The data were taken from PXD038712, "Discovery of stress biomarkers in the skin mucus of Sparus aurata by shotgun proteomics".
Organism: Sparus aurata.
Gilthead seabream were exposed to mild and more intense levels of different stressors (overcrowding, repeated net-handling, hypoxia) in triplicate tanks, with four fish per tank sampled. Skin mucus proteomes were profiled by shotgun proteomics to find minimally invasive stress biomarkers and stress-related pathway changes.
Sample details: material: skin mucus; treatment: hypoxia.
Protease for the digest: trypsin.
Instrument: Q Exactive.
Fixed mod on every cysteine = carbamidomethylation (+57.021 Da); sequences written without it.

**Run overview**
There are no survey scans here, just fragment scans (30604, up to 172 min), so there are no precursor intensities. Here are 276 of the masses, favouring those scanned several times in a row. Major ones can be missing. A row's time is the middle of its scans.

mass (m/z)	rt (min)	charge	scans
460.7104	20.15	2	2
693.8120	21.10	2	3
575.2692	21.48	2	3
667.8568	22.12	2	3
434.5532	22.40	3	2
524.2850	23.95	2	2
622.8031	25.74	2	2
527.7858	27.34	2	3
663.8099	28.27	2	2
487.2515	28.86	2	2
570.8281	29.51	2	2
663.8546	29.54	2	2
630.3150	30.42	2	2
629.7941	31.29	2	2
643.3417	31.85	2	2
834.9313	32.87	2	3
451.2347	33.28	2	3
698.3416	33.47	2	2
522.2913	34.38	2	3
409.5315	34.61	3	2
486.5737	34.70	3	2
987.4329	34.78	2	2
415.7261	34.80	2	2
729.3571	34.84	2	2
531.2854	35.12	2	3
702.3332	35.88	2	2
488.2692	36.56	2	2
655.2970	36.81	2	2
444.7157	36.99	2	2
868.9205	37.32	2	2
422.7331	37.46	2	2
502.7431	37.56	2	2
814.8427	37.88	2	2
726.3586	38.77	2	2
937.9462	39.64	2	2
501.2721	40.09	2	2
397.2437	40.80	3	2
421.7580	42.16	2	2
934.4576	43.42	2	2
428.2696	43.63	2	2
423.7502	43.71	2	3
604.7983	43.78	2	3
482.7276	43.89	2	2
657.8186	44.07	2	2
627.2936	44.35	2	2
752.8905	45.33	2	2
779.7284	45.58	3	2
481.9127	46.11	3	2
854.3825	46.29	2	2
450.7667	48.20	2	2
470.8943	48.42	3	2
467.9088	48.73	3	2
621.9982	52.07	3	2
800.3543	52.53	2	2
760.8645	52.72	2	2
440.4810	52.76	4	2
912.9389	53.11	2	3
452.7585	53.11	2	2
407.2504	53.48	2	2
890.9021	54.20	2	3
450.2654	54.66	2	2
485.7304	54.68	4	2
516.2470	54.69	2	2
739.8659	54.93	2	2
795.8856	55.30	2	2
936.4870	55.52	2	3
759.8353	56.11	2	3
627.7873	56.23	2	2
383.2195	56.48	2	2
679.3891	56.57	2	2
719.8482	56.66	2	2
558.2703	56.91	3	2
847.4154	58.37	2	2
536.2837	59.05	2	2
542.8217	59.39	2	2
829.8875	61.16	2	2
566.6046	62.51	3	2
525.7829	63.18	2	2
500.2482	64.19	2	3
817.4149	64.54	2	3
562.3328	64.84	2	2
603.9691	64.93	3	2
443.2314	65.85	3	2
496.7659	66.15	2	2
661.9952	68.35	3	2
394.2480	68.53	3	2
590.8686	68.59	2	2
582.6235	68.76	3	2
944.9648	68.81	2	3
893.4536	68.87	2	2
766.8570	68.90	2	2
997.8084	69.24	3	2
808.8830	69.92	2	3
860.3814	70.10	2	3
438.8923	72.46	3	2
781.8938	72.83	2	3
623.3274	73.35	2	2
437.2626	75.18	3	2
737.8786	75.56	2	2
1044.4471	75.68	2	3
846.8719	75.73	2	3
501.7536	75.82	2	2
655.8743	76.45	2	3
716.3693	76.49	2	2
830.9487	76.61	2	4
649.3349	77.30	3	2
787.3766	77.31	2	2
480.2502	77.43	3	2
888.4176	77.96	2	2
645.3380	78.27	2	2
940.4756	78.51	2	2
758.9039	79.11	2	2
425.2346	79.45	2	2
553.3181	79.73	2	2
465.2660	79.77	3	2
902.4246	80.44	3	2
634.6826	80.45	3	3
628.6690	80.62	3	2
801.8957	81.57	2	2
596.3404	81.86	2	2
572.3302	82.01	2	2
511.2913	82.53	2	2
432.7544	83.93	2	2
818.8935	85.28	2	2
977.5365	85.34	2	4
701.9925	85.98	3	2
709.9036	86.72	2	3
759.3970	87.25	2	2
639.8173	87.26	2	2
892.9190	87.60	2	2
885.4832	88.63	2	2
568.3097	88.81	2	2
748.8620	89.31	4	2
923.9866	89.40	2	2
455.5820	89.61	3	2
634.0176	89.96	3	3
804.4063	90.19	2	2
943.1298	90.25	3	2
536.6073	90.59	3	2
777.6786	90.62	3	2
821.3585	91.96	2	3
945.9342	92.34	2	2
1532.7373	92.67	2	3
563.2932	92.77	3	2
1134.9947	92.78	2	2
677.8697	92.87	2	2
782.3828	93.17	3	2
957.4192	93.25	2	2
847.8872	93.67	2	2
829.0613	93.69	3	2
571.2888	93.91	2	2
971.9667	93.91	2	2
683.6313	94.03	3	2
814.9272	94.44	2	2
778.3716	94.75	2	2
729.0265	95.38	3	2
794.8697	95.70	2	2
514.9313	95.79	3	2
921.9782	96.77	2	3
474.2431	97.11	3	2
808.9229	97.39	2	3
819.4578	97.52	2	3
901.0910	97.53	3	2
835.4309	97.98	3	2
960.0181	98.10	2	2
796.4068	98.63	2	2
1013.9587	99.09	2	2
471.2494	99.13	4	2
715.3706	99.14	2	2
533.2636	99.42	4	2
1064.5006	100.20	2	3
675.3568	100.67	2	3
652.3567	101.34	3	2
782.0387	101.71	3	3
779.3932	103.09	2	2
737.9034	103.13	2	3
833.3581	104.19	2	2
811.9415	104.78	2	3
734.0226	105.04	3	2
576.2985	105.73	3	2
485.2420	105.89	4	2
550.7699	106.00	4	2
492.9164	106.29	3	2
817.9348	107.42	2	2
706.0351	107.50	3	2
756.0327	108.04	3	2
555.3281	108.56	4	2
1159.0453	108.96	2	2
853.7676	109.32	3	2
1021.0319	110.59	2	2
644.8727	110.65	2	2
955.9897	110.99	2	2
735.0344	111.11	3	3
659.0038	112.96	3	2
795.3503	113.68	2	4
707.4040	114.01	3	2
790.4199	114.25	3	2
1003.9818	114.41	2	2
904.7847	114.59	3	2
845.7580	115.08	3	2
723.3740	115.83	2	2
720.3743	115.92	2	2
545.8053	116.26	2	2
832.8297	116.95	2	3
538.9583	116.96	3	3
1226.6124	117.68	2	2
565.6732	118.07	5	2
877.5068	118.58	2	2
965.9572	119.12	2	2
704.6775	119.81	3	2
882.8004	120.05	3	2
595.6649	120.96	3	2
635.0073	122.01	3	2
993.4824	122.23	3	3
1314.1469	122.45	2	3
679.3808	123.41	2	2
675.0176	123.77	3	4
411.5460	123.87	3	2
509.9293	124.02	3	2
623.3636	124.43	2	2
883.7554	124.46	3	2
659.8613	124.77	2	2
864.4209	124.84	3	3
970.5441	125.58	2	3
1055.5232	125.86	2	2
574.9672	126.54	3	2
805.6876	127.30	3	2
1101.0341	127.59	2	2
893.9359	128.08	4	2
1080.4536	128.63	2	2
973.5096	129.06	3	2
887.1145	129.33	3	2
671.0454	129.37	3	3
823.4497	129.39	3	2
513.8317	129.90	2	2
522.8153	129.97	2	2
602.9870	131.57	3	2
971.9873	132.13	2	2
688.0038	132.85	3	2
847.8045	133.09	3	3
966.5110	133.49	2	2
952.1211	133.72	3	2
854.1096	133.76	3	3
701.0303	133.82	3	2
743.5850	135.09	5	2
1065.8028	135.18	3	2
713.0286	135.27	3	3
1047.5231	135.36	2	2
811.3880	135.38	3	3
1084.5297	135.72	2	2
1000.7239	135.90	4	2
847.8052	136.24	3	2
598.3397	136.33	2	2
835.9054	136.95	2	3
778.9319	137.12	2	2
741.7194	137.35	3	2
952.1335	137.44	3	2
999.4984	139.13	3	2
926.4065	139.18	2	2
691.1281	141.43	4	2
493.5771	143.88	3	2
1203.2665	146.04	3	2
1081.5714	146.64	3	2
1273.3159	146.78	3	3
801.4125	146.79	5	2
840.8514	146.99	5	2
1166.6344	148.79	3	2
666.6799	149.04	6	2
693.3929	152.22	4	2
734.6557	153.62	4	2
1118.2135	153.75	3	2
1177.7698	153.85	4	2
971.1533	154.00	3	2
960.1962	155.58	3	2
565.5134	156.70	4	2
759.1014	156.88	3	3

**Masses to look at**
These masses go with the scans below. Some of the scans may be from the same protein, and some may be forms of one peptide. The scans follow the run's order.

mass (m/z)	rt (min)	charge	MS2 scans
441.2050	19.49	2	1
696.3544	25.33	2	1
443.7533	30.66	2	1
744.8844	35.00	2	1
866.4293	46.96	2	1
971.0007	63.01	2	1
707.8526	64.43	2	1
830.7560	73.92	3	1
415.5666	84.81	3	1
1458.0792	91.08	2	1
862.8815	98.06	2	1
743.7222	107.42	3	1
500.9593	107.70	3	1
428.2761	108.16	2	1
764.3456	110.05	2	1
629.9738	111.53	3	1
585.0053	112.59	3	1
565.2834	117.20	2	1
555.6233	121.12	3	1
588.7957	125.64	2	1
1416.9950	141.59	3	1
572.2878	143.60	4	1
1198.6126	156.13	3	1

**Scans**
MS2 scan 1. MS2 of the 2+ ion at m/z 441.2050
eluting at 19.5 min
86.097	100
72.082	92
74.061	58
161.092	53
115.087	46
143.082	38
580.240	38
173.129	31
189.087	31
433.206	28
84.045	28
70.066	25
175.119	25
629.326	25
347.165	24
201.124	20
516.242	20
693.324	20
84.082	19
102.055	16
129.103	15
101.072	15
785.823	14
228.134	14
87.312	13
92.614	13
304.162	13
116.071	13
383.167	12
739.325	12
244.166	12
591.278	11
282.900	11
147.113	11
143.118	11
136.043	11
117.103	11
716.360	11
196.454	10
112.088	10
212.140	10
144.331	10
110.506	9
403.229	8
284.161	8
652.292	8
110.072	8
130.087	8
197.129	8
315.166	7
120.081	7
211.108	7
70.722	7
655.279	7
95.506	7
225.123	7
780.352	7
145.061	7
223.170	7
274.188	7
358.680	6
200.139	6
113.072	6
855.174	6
Explained peaks: 86.097: L/I immonium, 74.061: a1, 161.092: a2, 580.240: y4, 189.087: b2, 433.206: y3, 84.045: E-H2O immonium, 175.119: y1, 629.326: y5-CH4SO, 347.165: y5^2, 516.242: y4-CH4SO, 693.324: y5, 102.055: E immonium, 304.162: y2, 716.360: y6-CH4SO, 112.088: R-NH3 immonium, 284.161: b3-H2O, 315.166: y5-CH4SO^2, 780.352: y6
Shortlist:
1) TSLM[+15.9949]EER (0.99)
Protein: CAP-Gly domain containing linker protein 1 (CLIP1, A0A671VVG4)

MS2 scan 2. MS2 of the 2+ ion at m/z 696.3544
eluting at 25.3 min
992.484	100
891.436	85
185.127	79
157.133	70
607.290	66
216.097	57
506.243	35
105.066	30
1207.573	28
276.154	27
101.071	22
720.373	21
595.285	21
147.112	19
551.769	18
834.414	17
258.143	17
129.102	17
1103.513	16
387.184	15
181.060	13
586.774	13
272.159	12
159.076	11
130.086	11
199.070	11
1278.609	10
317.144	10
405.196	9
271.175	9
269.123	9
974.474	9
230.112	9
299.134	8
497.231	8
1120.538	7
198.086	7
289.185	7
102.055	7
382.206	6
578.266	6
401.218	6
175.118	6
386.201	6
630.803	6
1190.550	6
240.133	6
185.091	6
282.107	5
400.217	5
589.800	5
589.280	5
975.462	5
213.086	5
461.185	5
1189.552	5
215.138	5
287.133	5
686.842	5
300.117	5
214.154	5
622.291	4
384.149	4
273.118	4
Explained peaks: 992.484: y9, 891.436: y8, 185.127: b2, 157.133: a2, 607.290: y5, 216.097: int SQ, 506.243: y4, 1207.573: y11, 276.154: y2, 101.071: Q immonium, 720.373: y6, 595.285: y11-H2O^2, 147.112: y1, 551.769: y10-H2O^2, 834.414: y7, 258.143: y2-H2O, 129.102: y1-H2O, 1103.513: y10-NH3, 387.184: y3-H2O, 272.159: b3, 159.076: int AS, 130.086: y1-NH3, 1278.609: y12, 317.144: int SQT, 405.196: y3, 269.123: int ASQ-H2O, 974.474: y9-H2O, 230.112: int QT, 299.134: int SQT-H2O, 1120.538: y10, 198.086: int SQ-H2O, 102.055: E immonium, 382.206: b4-H2O, 386.201: int TGNI, 630.803: y12-H2O^2, 1190.550: y11-NH3, 400.217: b4, 589.280: y5-H2O, 975.462: y9-NH3, 461.185: int TTEE, 1189.552: y11-H2O, 215.138: int IT, 287.133: int ASQ, 273.118: int TGN
Shortlist:
1) LASQTGNITTEEK (0.99)
Protein: Zinc finger CCCH-type containing 11A (zc3h11a, A0A671UBU3)

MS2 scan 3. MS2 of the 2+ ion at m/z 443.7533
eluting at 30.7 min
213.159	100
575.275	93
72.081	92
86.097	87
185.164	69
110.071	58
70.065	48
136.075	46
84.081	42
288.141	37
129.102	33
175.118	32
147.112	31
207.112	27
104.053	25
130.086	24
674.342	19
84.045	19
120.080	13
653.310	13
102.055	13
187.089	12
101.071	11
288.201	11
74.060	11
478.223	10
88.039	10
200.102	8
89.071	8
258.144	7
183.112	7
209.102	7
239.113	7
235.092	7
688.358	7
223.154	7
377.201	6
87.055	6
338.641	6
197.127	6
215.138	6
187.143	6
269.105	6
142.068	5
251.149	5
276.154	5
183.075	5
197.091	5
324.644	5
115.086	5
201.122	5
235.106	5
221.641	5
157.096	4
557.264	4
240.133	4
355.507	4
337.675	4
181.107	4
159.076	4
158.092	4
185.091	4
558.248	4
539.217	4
Explained peaks: 213.159: b2, 575.275: y5, 72.081: V immonium, 86.097: L/I immonium, 185.164: a2, 70.065: P immonium, 288.141: y5^2, 175.118: y1, 674.342: y6, 74.060: T immonium, 478.223: y4, 88.039: D immonium, 197.127: int VP, 157.096: int PS-CO, 557.264: y5-H2O, 337.675: y6^2, 158.092: y1-NH3, 185.091: int PS, 558.248: y5-NH3
Shortlist:
1) VLVPSTDR (0.99)
Protein: Eukaryotic translation initiation factor 3 subunit E (eif3ea, A0A671WFM6)

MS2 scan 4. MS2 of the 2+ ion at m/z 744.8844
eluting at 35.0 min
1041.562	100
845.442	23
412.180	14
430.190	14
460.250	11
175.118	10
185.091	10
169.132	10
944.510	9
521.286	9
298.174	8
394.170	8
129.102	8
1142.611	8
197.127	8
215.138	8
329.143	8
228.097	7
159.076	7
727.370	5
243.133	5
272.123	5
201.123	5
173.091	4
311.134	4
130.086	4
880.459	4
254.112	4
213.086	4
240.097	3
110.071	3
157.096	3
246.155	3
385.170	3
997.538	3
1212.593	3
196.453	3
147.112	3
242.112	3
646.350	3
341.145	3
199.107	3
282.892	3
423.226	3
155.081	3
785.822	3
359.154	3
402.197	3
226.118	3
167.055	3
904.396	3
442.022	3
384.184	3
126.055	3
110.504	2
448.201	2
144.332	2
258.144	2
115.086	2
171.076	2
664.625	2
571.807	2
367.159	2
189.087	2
Explained peaks: 1041.562: y10, 845.442: y8, 430.190: b5-H2O, 175.118: y1, 185.091: int PS, 169.132: int PV-CO, 944.510: y9, 521.286: y10^2, 298.174: int TPV, 1142.611: y11, 197.127: int PV, 329.143: b4-H2O, 228.097: b3-H2O, 159.076: b2, 272.123: int PSS, 201.123: int VT, 254.112: int PSS-H2O, 157.096: int PS-CO, 246.155: y2, 199.107: int TP, 423.226: y8^2, 402.197: int SSNL, 448.201: b5, 171.076: int ST-H2O, 571.807: y11^2, 189.087: int ST
Shortlist:
1) ASSTTPVTPSSNLAR (0.99)
Protein: CAP-Gly domain containing linker protein 1 (CLIP1, A0A671VVG4)

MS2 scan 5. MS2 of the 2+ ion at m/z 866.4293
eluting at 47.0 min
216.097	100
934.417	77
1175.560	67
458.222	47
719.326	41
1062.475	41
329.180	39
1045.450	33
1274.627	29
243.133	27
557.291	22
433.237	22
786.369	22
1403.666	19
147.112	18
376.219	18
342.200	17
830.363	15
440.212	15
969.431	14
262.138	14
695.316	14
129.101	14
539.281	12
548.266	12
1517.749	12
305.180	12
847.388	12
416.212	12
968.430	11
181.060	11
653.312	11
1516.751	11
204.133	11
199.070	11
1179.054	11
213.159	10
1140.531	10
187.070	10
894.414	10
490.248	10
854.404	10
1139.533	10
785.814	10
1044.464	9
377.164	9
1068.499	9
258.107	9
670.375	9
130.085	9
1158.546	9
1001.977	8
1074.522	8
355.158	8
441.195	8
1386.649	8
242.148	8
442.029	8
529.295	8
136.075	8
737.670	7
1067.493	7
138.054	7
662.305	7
Explained peaks: 216.097: b2, 934.417: y9, 1175.560: y11, 458.222: b4, 719.326: y7, 1062.475: y10, 329.180: b3, 1045.450: y10-NH3, 1274.627: y12, 243.133: int LE, 557.291: b5, 433.237: y4, 1403.666: y13, 147.112: y1, 342.200: int LEV, 830.363: y8-NH3, 440.212: b4-H2O, 129.101: y1-H2O, 539.281: b5-H2O, 548.266: y5, 1517.749: y14 iso1, 305.180: y3, 847.388: y8, 416.212: y4-NH3, 1516.751: y14, 199.070: b2-NH3, 213.159: int VL, 1044.464: y10-H2O, 670.375: b6, 130.085: y1-NH3, 441.195: b4-NH3, 1386.649: y13-NH3, 242.148: int QL, 529.295: a5, 662.305: y6
Shortlist:
1) SQLEVLQSQGNDQGTK (0.99)
Protein: CAP-Gly domain containing linker protein 1 (CLIP1, A0A671VVG4)
Probable second peptide in the scan: GEADAM[+15.9949]AVDGGEAYTAGK [z=2] - 187.070: b2, 204.133: y2, 258.107: b3, 376.219: y4, 968.430: y10, 1067.493: y11

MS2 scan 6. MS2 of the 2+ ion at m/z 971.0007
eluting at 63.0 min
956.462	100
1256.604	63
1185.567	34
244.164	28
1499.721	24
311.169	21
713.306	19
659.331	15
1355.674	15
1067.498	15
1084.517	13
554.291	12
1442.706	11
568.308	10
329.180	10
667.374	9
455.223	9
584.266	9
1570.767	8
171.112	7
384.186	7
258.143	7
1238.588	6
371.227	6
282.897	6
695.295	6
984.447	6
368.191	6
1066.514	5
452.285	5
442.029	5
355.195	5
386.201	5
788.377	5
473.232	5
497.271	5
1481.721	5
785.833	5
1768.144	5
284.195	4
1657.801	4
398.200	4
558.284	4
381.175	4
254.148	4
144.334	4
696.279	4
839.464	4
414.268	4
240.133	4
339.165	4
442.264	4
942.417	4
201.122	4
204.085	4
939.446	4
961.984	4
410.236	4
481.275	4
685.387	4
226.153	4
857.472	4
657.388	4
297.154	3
Explained peaks: 956.462: y9, 1256.604: y12, 1185.567: y11, 244.164: y2, 1499.721: y15, 659.331: y6, 1355.674: y13, 1067.498: y10-NH3, 1084.517: y10, 1442.706: y14, 568.308: b7-H2O, 329.180: int GLSA, 667.374: b8-H2O, 584.266: int PAETNA, 1570.767: y16, 171.112: b2, 258.143: int GLS, 1238.588: y12-H2O, 371.227: b4, 1066.514: y10-H2O, 355.195: y3-H2O, 788.377: y7, 1481.721: y15-H2O, 284.195: b3, 1657.801: y17, 398.200: int ATQP, 558.284: y5, 839.464: b10-H2O, 414.268: a5, 240.133: int GLS-H2O, 442.264: b5, 201.122: int LS, 939.446: y9-NH3, 961.984: precursor-H2O^2, 481.275: b6-H2O, 685.387: b8, 226.153: y2-H2O, 857.472: b10, 657.388: a8, 297.154: int QPA
Shortlist:
1) LGLSAGSVATQPAETNAEPK (0.99)
Protein: Zinc finger CCCH-type containing 11A (zc3h11a, A0A671UBU3)

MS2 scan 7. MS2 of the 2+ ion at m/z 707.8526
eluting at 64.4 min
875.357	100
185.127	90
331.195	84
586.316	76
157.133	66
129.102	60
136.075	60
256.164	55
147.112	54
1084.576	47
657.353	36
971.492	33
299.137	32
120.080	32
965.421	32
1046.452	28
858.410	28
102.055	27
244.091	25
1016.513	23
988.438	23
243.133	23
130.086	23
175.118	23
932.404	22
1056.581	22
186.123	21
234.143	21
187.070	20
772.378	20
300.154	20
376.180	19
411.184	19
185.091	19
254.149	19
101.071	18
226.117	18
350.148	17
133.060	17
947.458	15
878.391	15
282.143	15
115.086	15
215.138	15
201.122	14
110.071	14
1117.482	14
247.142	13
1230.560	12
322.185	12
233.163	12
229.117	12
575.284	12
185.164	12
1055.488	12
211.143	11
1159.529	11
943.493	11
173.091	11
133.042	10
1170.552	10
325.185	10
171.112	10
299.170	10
Explained peaks: 185.127: b2, 586.316: y5, 157.133: a2, 129.102: y1-H2O, 256.164: b3, 147.112: y1, 657.353: y6, 1046.452: y9, 130.086: y1-NH3, 932.404: y8, 772.378: y7, 376.180: y3, 1230.560: y11, 1159.529: y10, 133.042: C(cam) immonium, 325.185: int PLN, 299.170: int ALN
Shortlist:
1) ALALNCDAPLNDK (0.99)
Protein: E3 ubiquitin-protein ligase UHRF (UHRF2, A0A671YCG4)
Probable second peptide in the scan: RVCEEIAIIPSK [z=2] - 234.143: y2, 331.195: y3, 858.410: b7, 971.492: b8, 1084.576: b9

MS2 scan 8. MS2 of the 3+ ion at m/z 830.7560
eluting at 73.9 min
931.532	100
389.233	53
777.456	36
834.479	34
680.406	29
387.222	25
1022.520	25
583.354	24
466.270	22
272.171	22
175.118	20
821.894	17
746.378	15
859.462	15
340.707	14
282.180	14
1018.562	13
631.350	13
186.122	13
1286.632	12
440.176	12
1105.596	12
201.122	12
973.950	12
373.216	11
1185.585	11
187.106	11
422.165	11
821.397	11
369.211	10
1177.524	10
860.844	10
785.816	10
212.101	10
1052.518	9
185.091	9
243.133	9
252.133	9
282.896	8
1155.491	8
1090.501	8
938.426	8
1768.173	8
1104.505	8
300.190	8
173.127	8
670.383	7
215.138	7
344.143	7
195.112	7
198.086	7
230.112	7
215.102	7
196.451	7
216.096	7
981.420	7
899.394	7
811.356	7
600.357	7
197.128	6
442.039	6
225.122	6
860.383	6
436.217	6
Explained peaks: 931.532: y9, 389.233: y7^2, 777.456: y7, 834.479: y8, 680.406: y6, 387.222: b4, 583.354: y5, 466.270: y9^2, 272.171: y2, 175.118: y1, 340.707: y6^2, 282.180: b3-H2O, 1018.562: y10, 1105.596: y11, 201.122: b2, 373.216: y3, 187.106: int SV, 369.211: b4-H2O, 1052.518: y22^2, 185.091: int SP, 252.133: int PGP, 300.190: b3, 173.127: a2, 215.138: int IT, 195.112: int PP, 197.128: int IT-H2O, 436.217: int PGPPS
Shortlist:
1) LSVSPGPPSSSSNSTSSPGPPPITPR (0.99)
Protein: Dedicator of cytokinesis 1 (DOCK1, A0A671YNW3)

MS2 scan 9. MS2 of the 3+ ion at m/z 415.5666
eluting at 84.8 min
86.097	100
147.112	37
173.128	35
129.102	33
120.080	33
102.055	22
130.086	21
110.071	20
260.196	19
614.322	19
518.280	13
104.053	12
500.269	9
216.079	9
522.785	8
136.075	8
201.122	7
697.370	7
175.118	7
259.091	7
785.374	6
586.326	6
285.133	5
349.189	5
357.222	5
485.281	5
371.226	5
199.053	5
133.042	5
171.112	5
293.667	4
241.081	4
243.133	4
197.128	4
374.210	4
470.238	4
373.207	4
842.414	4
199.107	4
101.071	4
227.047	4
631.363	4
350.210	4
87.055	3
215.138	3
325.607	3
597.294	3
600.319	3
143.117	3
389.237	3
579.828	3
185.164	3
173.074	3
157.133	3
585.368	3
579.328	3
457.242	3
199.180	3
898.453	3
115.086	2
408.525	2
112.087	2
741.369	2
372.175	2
Explained peaks: 86.097: L/I immonium, 147.112: y1, 173.128: a2, 129.102: y1-H2O, 102.055: E immonium, 130.086: y1-NH3, 260.196: y2, 614.322: b5, 518.280: y4, 500.269: y4-H2O, 522.785: y8^2, 201.122: b2, 259.091: int EE, 586.326: a5, 357.222: b3, 485.281: b4, 371.226: y3-H2O, 241.081: int EE-H2O, 243.133: int EI, 101.071: Q immonium, 631.363: y5, 215.138: int EI-CO, 597.294: b5-NH3, 389.237: y3, 579.828: y9^2 iso1, 579.328: y9^2, 112.087: R-NH3 immonium, 372.175: int EIE
Shortlist:
1) SLRQEIEELK (0.99)
Protein: CAP-Gly domain containing linker protein 1 (CLIP1, A0A671VVG4)

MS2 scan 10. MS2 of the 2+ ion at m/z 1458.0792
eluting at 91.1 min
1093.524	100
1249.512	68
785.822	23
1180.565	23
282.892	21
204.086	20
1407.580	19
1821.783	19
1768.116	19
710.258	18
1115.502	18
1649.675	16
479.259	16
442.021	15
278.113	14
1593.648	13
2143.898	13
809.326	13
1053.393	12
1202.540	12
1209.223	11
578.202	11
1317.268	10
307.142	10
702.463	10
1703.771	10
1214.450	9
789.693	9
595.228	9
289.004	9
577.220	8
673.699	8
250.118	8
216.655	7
Explained peaks: 1249.512: y10, 1407.580: y12, 710.258: y5, 1649.675: y15, 278.113: b2, 809.326: y6, 1053.393: y8, 578.202: y4-NH3, 307.142: y2, 595.228: y4, 577.220: y4-H2O, 250.118: a2
Shortlist:
1) YNNYGCYCGLGGQGTPVDEVDQCCK selected as M+1 (0.90)
Protein: a variant or close relative of Phospholipase A2 (LOC115582202, A0A671U6S1)

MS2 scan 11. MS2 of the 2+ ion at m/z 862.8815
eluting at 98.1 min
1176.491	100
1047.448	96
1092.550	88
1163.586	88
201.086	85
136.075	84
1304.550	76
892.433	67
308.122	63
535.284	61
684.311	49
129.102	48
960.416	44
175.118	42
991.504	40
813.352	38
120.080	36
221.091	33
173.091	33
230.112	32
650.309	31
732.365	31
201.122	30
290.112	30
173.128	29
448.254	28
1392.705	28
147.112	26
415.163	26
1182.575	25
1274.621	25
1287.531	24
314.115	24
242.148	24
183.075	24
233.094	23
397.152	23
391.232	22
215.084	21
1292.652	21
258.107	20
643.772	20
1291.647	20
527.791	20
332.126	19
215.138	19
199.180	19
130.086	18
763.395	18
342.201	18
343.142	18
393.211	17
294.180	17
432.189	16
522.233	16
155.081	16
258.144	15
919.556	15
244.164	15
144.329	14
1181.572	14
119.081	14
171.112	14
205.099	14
Explained peaks: 1176.491: y9, 1047.448: y8, 136.075: Y immonium, 1304.550: y10, 308.122: b3, 684.311: y5, 960.416: y7, 175.118: y1, 813.352: y6, 120.080: F immonium, 221.091: b2, 290.112: b3-H2O, 1287.531: y10-NH3, 643.772: y10-H2O^2, 258.144: int GSL
Shortlist:
1) YGSLQESFESYQMR (0.99)
Protein: VPS37B subunit of ESCRT-I b (VPS37B, A0A671W6T6)
Probable second peptide in the scan: EAMTQATVELDSGPFK [z=2] - 147.112: y1, 201.086: b2, 294.180: y2, 332.126: b3, 391.232: y3, 448.254: y4, 535.284: y5, 650.309: y6, 763.395: y7, 892.433: y8, 991.504: y9, 1092.550: y10, 1163.586: y11, 1291.647: y12

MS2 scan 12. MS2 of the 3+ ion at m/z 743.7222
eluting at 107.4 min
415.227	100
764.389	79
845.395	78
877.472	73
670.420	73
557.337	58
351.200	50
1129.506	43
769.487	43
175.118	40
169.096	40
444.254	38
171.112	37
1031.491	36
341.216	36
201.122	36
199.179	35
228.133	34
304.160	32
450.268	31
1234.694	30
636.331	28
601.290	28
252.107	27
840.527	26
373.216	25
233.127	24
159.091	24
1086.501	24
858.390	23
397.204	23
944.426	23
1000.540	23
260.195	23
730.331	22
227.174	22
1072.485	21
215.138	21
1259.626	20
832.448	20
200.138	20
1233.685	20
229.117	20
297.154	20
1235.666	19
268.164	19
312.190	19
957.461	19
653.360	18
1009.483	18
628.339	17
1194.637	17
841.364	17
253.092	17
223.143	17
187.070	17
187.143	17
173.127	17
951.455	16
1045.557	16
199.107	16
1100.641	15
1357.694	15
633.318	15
Explained peaks: 670.420: y6, 557.337: y5, 1129.506: b10, 769.487: y7, 175.118: y1, 444.254: y4, 201.122: a2, 840.527: y8, 373.216: y3, 944.426: b8, 1072.485: b9, 229.117: b2, 1100.641: y10
Shortlist:
1) IDRIEDSDQGPYAVILAPTR (0.99)
Protein: Probable ATP-dependent RNA helicase DDX23 (DDX23, A0A671VTA5)

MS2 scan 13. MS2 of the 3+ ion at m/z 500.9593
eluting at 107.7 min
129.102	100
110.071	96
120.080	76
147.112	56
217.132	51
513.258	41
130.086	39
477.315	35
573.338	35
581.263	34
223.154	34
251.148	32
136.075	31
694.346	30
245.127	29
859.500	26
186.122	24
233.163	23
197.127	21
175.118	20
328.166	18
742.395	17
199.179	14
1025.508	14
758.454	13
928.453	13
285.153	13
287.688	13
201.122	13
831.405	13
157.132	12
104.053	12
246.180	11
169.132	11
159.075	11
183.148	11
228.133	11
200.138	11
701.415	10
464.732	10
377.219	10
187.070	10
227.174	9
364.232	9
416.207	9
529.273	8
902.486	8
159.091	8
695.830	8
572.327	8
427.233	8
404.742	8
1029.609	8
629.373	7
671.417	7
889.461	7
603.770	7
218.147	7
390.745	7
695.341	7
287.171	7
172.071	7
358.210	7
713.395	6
Explained peaks: no assignments
Shortlist: no confident match

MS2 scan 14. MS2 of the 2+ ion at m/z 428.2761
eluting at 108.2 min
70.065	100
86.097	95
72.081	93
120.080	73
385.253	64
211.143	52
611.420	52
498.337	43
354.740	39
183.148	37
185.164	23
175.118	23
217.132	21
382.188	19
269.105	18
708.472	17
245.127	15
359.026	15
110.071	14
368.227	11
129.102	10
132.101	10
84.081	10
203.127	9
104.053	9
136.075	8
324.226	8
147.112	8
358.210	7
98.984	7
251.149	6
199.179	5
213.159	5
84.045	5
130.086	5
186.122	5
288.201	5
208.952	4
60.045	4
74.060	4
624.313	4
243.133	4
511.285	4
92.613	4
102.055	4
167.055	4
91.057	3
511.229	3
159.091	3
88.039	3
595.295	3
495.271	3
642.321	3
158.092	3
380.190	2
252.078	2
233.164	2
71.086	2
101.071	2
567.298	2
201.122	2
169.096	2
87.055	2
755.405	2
Explained peaks: 70.065: P immonium, 86.097: L/I immonium, 120.080: F immonium, 385.253: y3, 211.143: int PL, 611.420: y5, 498.337: y4, 354.740: y6^2, 183.148: int PL-CO, 175.118: y1, 217.132: a2, 708.472: y6, 245.127: b2, 368.227: y3-NH3, 324.226: int PLI, 358.210: b3, 288.201: y2, 158.092: y1-NH3
Shortlist:
1) FPLIPIR (0.95)
Protein: Sulfotransferase (SULT1C4, A0A671YMK0)

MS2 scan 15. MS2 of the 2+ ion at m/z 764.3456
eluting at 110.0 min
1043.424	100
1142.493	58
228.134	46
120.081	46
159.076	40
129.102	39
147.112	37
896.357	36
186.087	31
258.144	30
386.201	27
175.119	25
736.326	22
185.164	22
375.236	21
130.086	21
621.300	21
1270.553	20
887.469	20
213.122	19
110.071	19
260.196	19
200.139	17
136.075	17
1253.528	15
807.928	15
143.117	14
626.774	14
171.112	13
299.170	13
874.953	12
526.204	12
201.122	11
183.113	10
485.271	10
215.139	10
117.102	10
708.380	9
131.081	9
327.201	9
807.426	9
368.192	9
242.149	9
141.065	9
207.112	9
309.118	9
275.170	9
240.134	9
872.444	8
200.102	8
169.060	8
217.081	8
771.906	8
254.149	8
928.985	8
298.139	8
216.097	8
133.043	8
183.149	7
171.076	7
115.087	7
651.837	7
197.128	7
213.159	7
Explained peaks: 1043.424: y8, 1142.493: y9, 228.134: int VQ, 120.081: F immonium, 159.076: b2, 896.357: y7, 258.144: b3, 386.201: b4, 175.119: y1, 736.326: y6, 375.236: y3, 621.300: y5, 1270.553: y10, 200.139: int VQ-CO, 1253.528: y10-NH3, 143.117: int AV-CO, 626.774: y10-H2O^2, 171.112: int AV, 299.170: int AVQ, 201.122: int SL, 183.113: int SL-H2O, 485.271: b5, 131.081: a2, 327.201: int VQV, 368.192: b4-H2O, 141.065: b2-H2O, 240.134: b3-H2O, 133.043: C(cam) immonium
Shortlist:
1) SAVQVFCDMDSLR (0.90)
Protein: a variant or close relative of Microfibril-associated glycoprotein 4-like (LOC115578174, A0A671WQ34)

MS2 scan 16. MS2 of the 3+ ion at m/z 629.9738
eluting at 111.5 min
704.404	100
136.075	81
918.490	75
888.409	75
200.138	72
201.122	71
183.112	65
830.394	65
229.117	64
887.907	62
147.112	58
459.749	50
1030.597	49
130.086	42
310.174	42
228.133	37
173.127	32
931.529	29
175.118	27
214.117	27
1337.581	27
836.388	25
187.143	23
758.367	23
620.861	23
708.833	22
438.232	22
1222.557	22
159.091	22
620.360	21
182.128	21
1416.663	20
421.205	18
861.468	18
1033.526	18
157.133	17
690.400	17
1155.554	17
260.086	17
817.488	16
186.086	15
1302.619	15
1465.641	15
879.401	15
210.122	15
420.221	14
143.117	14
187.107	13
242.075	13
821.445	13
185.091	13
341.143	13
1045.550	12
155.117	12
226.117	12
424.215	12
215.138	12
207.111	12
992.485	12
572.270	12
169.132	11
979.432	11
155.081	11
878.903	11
Explained peaks: 136.075: Y immonium, 888.409: y14^2 iso1, 201.122: a2, 830.394: y13^2, 229.117: b2, 887.907: y14^2, 147.112: y1, 130.086: y1-NH3, 310.174: y2, 836.388: y6, 758.367: y11^2, 708.833: y10^2, 438.232: y3, 159.091: W immonium, 1416.663: y10, 421.205: y3-NH3, 1155.554: y8, 260.086: int DGS, 1302.619: y9, 879.401: y14-NH3^2, 420.221: y3-H2O, 242.075: int DGS-H2O, 992.485: y7, 878.903: y14-H2O^2
Shortlist:
1) IDGSVNFYRPWDQYK (0.99)
Protein: Microfibril-associated glycoprotein 4-like (LOC115578174, A0A671WQ34)

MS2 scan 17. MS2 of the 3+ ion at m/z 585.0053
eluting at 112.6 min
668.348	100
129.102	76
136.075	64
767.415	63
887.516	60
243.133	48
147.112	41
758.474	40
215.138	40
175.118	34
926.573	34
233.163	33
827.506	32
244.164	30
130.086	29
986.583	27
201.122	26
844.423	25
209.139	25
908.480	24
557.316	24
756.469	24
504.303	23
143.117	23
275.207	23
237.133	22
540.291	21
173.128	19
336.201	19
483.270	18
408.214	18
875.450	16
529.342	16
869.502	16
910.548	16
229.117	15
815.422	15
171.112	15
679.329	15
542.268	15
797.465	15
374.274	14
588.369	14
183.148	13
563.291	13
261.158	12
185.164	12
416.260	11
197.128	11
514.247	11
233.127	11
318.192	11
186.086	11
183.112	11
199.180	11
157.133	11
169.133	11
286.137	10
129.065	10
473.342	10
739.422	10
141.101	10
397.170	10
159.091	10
Explained peaks: 668.348: b6, 129.102: y1-H2O, 767.415: b7, 887.516: y8, 147.112: y1, 758.474: y7, 130.086: y1-NH3, 986.583: y9, 209.139: a2, 275.207: y2, 237.133: b2, 540.291: b5, 336.201: b3, 483.270: b4, 869.502: y8-H2O, 374.274: y3, 588.369: y5, 318.192: b3-H2O, 286.137: int VEG, 473.342: y4, 739.422: a7
Shortlist:
1) HVVFGQVVEGLDVVKK (0.99)
Protein: Peptidyl-prolyl cis-trans isomerase (LOC115592636, A0A671YKH6)

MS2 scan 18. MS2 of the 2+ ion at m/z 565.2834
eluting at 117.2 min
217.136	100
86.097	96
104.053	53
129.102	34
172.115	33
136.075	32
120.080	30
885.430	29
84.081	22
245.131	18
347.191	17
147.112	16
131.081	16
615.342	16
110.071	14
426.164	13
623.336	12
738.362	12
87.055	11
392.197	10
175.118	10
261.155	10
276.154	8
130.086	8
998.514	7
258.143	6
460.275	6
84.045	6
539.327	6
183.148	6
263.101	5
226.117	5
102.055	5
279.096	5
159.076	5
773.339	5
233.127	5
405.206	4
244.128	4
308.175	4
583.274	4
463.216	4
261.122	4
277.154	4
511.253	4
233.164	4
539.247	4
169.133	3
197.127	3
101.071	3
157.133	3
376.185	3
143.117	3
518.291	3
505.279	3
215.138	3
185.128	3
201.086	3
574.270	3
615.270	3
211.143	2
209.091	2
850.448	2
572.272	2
Explained peaks: 217.136: a2, 86.097: L/I immonium, 104.053: M immonium, 129.102: y1-H2O, 136.075: Y immonium, 120.080: F immonium, 885.430: y7, 84.081: K-NH3 immonium, 245.131: b2, 347.191: y3, 147.112: y1, 426.164: int FDY, 623.336: y5, 738.362: y6, 392.197: b3, 276.154: y2, 130.086: y1-NH3, 998.514: y8, 258.143: y2-H2O, 460.275: y4, 84.045: E-H2O immonium, 263.101: int FD, 102.055: E immonium, 279.096: int DY, 463.216: int DYLA, 277.154: int YL, 539.247: int LFDY, 157.133: int LA-CO, 376.185: int LFD, 185.128: int LA, 201.086: int AE
Shortlist:
1) MLFDYLAEK (0.99)
Protein: Eukaryotic translation initiation factor 3 subunit E (eif3ea, A0A671WFM6)

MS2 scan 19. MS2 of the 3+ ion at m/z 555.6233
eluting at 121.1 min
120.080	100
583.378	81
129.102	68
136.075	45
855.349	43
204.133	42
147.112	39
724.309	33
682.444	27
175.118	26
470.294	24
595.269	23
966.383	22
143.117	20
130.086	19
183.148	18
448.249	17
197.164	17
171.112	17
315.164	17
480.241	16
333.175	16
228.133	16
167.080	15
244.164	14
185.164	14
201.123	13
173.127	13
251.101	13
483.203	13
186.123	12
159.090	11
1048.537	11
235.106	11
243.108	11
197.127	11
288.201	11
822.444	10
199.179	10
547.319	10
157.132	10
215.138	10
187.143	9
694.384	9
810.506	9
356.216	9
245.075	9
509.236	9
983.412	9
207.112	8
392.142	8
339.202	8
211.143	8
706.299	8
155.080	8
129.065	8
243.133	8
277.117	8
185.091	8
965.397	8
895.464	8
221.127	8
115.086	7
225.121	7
Explained peaks: 120.080: F immonium, 583.378: b5, 129.102: y1-H2O, 855.349: y7, 204.133: y2, 147.112: y1, 724.309: y6, 682.444: b6, 470.294: b4, 595.269: y5, 966.383: y8-NH3, 130.086: y1-NH3, 315.164: y3-H2O, 480.241: y4, 333.175: y3, 228.133: int VQ, 483.203: y8-H2O^2, 186.123: y2-H2O, 215.138: int EL-CO, 810.506: b7, 356.216: int ELL, 245.075: int ED, 983.412: y8, 392.142: int EDF, 339.202: b3-H2O, 211.143: b2-NH3, 706.299: y6-H2O, 243.133: int EL, 277.117: int FE, 965.397: y8-H2O, 225.121: int EL-H2O
Shortlist:
1) KVELLVQMEDFEGK (0.99)
Protein: Microfibril-associated glycoprotein 4-like (LOC115578174, A0A671WQ34)

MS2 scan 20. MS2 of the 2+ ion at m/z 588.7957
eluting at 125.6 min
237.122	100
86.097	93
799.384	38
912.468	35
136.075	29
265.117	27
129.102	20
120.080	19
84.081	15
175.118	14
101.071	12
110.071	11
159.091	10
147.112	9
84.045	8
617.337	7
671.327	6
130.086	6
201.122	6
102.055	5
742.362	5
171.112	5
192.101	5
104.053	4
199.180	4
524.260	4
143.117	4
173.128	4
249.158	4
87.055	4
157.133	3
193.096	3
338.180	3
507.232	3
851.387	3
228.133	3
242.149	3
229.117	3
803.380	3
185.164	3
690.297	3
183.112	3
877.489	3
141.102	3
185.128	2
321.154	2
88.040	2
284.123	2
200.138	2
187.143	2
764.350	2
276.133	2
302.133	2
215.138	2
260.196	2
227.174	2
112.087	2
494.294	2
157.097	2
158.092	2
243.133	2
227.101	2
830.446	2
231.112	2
Explained peaks: 237.122: a2, 86.097: L/I immonium, 799.384: y6, 912.468: y7, 136.075: Y immonium, 265.117: b2, 120.080: F immonium, 175.118: y1, 159.091: W immonium, 671.327: y4, 742.362: y5, 171.112: int LG, 524.260: y3, 143.117: int LG-CO, 338.180: y2, 507.232: y3-NH3, 242.149: int LGA, 321.154: y2-NH3, 276.133: int GAF, 112.087: R-NH3 immonium, 158.092: y1-NH3
Shortlist:
1) TYLGAFWYR (0.99)
Protein: a variant or close relative of Microfibril-associated glycoprotein 4-like (LOC115578174, A0A671WQ34)

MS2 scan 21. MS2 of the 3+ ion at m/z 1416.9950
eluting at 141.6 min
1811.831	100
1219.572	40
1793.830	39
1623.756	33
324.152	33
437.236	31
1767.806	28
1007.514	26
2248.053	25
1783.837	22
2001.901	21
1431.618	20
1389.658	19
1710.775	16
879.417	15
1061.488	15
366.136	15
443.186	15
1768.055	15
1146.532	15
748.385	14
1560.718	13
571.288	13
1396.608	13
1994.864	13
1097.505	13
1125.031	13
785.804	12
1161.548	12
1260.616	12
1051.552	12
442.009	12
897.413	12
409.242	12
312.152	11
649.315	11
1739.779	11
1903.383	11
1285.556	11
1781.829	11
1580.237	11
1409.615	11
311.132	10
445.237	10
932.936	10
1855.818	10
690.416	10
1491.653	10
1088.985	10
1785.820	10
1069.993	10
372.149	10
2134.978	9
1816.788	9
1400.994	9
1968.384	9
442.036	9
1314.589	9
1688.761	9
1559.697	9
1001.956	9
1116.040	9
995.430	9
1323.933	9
Explained peaks: 1811.831: b16, 1219.572: y23^2, 1793.830: b16-H2O, 1623.756: b14, 324.152: int PPE, 437.236: int PPEL, 2248.053: b20, 1783.837: a16, 2001.901: y19, 1431.618: y14, 1389.658: b12, 1710.775: b15, 443.186: int ANEQ, 571.288: int PDVMK, 1161.548: b10, 1260.616: b11, 897.413: b16-H2O^2, 312.152: int PDV, 649.315: int PPELPD, 445.237: y4, 372.149: int NEQ, 2134.978: b19, 1559.697: y15
Shortlist:
1) LGDDSFEQLRVESFSTPPELPDVMKPQDSGSTANEQAVQ (0.90)
Protein: Elongin-B (elob, A0A671YFT1)

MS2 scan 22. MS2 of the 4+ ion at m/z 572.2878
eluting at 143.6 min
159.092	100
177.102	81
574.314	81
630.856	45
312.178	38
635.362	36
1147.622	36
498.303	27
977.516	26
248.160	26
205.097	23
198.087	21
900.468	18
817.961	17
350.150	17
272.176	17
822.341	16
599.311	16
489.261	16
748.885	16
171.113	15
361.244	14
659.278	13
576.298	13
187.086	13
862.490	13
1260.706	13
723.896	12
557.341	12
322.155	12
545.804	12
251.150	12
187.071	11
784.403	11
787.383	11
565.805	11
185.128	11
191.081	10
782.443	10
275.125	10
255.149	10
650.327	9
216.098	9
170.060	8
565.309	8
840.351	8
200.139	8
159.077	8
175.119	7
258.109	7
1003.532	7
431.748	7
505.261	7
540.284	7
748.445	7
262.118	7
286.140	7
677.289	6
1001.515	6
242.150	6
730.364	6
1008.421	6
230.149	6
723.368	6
Explained peaks: 159.092: W immonium, 177.102: a2, 574.314: y10^2, 630.856: y11^2, 635.362: y5, 1147.622: y10, 498.303: y4, 977.516: y8, 248.160: y2, 205.097: b2, 198.087: int GSA-H2O, 350.150: int YW, 822.341: b9-H2O, 599.311: y15^3, 489.261: y8^2, 171.113: int LG, 361.244: y3, 659.278: b8-H2O, 187.086: b2-H2O, 862.490: y7, 1260.706: y11, 723.896: y12^2, 322.155: int YW-CO, 545.804: y9^2, 251.150: int IH, 187.071: int GE, 565.805: y10-NH3^2, 275.125: int HH, 216.098: int GSA, 565.309: y10-H2O^2, 840.351: b9, 159.077: int SA, 258.109: int AGE, 431.748: y7^2, 748.445: y6, 262.118: b3, 286.140: int GLD, 677.289: b8, 1008.421: b10-H2O, 230.149: y2-H2O
Shortlist:
1) GFGSAAGEYWLGLDNIHHLTK (0.99)
Protein: Microfibril-associated glycoprotein 4-like (LOC115578174, A0A671WQ34)

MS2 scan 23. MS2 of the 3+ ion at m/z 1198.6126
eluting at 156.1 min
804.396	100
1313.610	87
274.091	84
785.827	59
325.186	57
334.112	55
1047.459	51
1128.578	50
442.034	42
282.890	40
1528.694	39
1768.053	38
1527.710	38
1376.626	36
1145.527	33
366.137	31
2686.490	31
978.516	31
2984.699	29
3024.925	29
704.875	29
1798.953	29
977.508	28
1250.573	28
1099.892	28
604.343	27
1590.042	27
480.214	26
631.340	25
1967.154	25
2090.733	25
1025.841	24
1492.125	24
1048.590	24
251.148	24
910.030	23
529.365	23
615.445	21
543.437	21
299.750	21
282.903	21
Explained peaks: 804.396: b7, 1313.610: y12, 325.186: int PNL, 1128.578: b10, 1527.710: y14, 1145.527: y10, 977.508: b18^2, 480.214: b4, 251.148: b2
Shortlist:
1) HLNDPNLPINPLSMLLNGIVDPAVMGGFTNYEK (0.90)
Protein: Dedicator of cytokinesis 1 (DOCK1, A0A671YNW3)

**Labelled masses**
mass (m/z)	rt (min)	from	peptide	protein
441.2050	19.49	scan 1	TSLM[+15.9949]EER	CLIP1
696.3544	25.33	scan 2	LASQTGNITTEEK	zc3h11a
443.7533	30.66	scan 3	VLVPSTDR	eif3ea
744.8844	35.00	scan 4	ASSTTPVTPSSNLAR	CLIP1
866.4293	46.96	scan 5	SQLEVLQSQGNDQGTK	CLIP1
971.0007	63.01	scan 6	LGLSAGSVATQPAETNAEPK	zc3h11a
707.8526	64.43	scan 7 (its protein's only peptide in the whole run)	ALALNCDAPLNDK	UHRF2 (rests on one peptide)
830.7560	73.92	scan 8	LSVSPGPPSSSSNSTSSPGPPPITPR	DOCK1
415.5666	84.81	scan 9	SLRQEIEELK	CLIP1
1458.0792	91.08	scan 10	YNNYGCYCGLGGQGTPVDEVDQCCK selected as M+1	a variant or close relative of Phospholipase A2 (A0A671U6S1)
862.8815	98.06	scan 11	YGSLQESFESYQMR	VPS37B
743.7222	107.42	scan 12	IDRIEDSDQGPYAVILAPTR	DDX23
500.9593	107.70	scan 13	not assigned	-
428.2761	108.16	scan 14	FPLIPIR	SULT1C4
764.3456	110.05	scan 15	SAVQVFCDMDSLR	a variant or close relative of Microfibril-associated glycoprotein 4-like (A0A671WQ34)
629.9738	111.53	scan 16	IDGSVNFYRPWDQYK	Microfibril-associated glycoprotein 4-like (A0A671WQ34)
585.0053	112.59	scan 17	HVVFGQVVEGLDVVKK	Peptidyl-prolyl cis-trans isomerase (A0A671YKH6)
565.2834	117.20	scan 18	MLFDYLAEK	eif3ea
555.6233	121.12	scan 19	KVELLVQMEDFEGK	Microfibril-associated glycoprotein 4-like (A0A671WQ34)
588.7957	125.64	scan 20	TYLGAFWYR	a variant or close relative of Microfibril-associated glycoprotein 4-like (A0A671WQ34)
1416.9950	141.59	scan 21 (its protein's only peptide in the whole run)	LGDDSFEQLRVESFSTPPELPDVMKPQDSGSTANEQAVQ	elob (rests on one peptide)
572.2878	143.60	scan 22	GFGSAAGEYWLGLDNIHHLTK	Microfibril-associated glycoprotein 4-like (A0A671WQ34)
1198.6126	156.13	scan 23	HLNDPNLPINPLSMLLNGIVDPAVMGGFTNYEK	DOCK1

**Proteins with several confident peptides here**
- Scans 1, 4, 5 and 9: 4 peptides of CAP-Gly domain containing linker protein 1 (CLIP1, A0A671VVG4). These scans cover residues 172-186, 769-784, 1888-1894 and 1945-1954 of its 2240 residues.
- Scans 2 and 6: 2 peptides of Zinc finger CCCH-type containing 11A (zc3h11a, A0A671UBU3). These scans cover residues 340-359 and 521-533 of its 930 residues.
- Scans 3 and 18: 2 peptides of Eukaryotic translation initiation factor 3 subunit E (eif3ea, A0A671WFM6). These scans cover residues 113-121 and 157-164 of its 445 residues.
- Scans 8 and 23: 2 peptides of Dedicator of cytokinesis 1 (DOCK1, A0A671YNW3). These scans cover residues 1497-1529 and 1737-1762 of its 1881 residues.
- Scans 15, 16, 19, 20 and 22: 5 peptides of Microfibril-associated glycoprotein 4-like (LOC115578174, A0A671WQ34) or of its close relatives.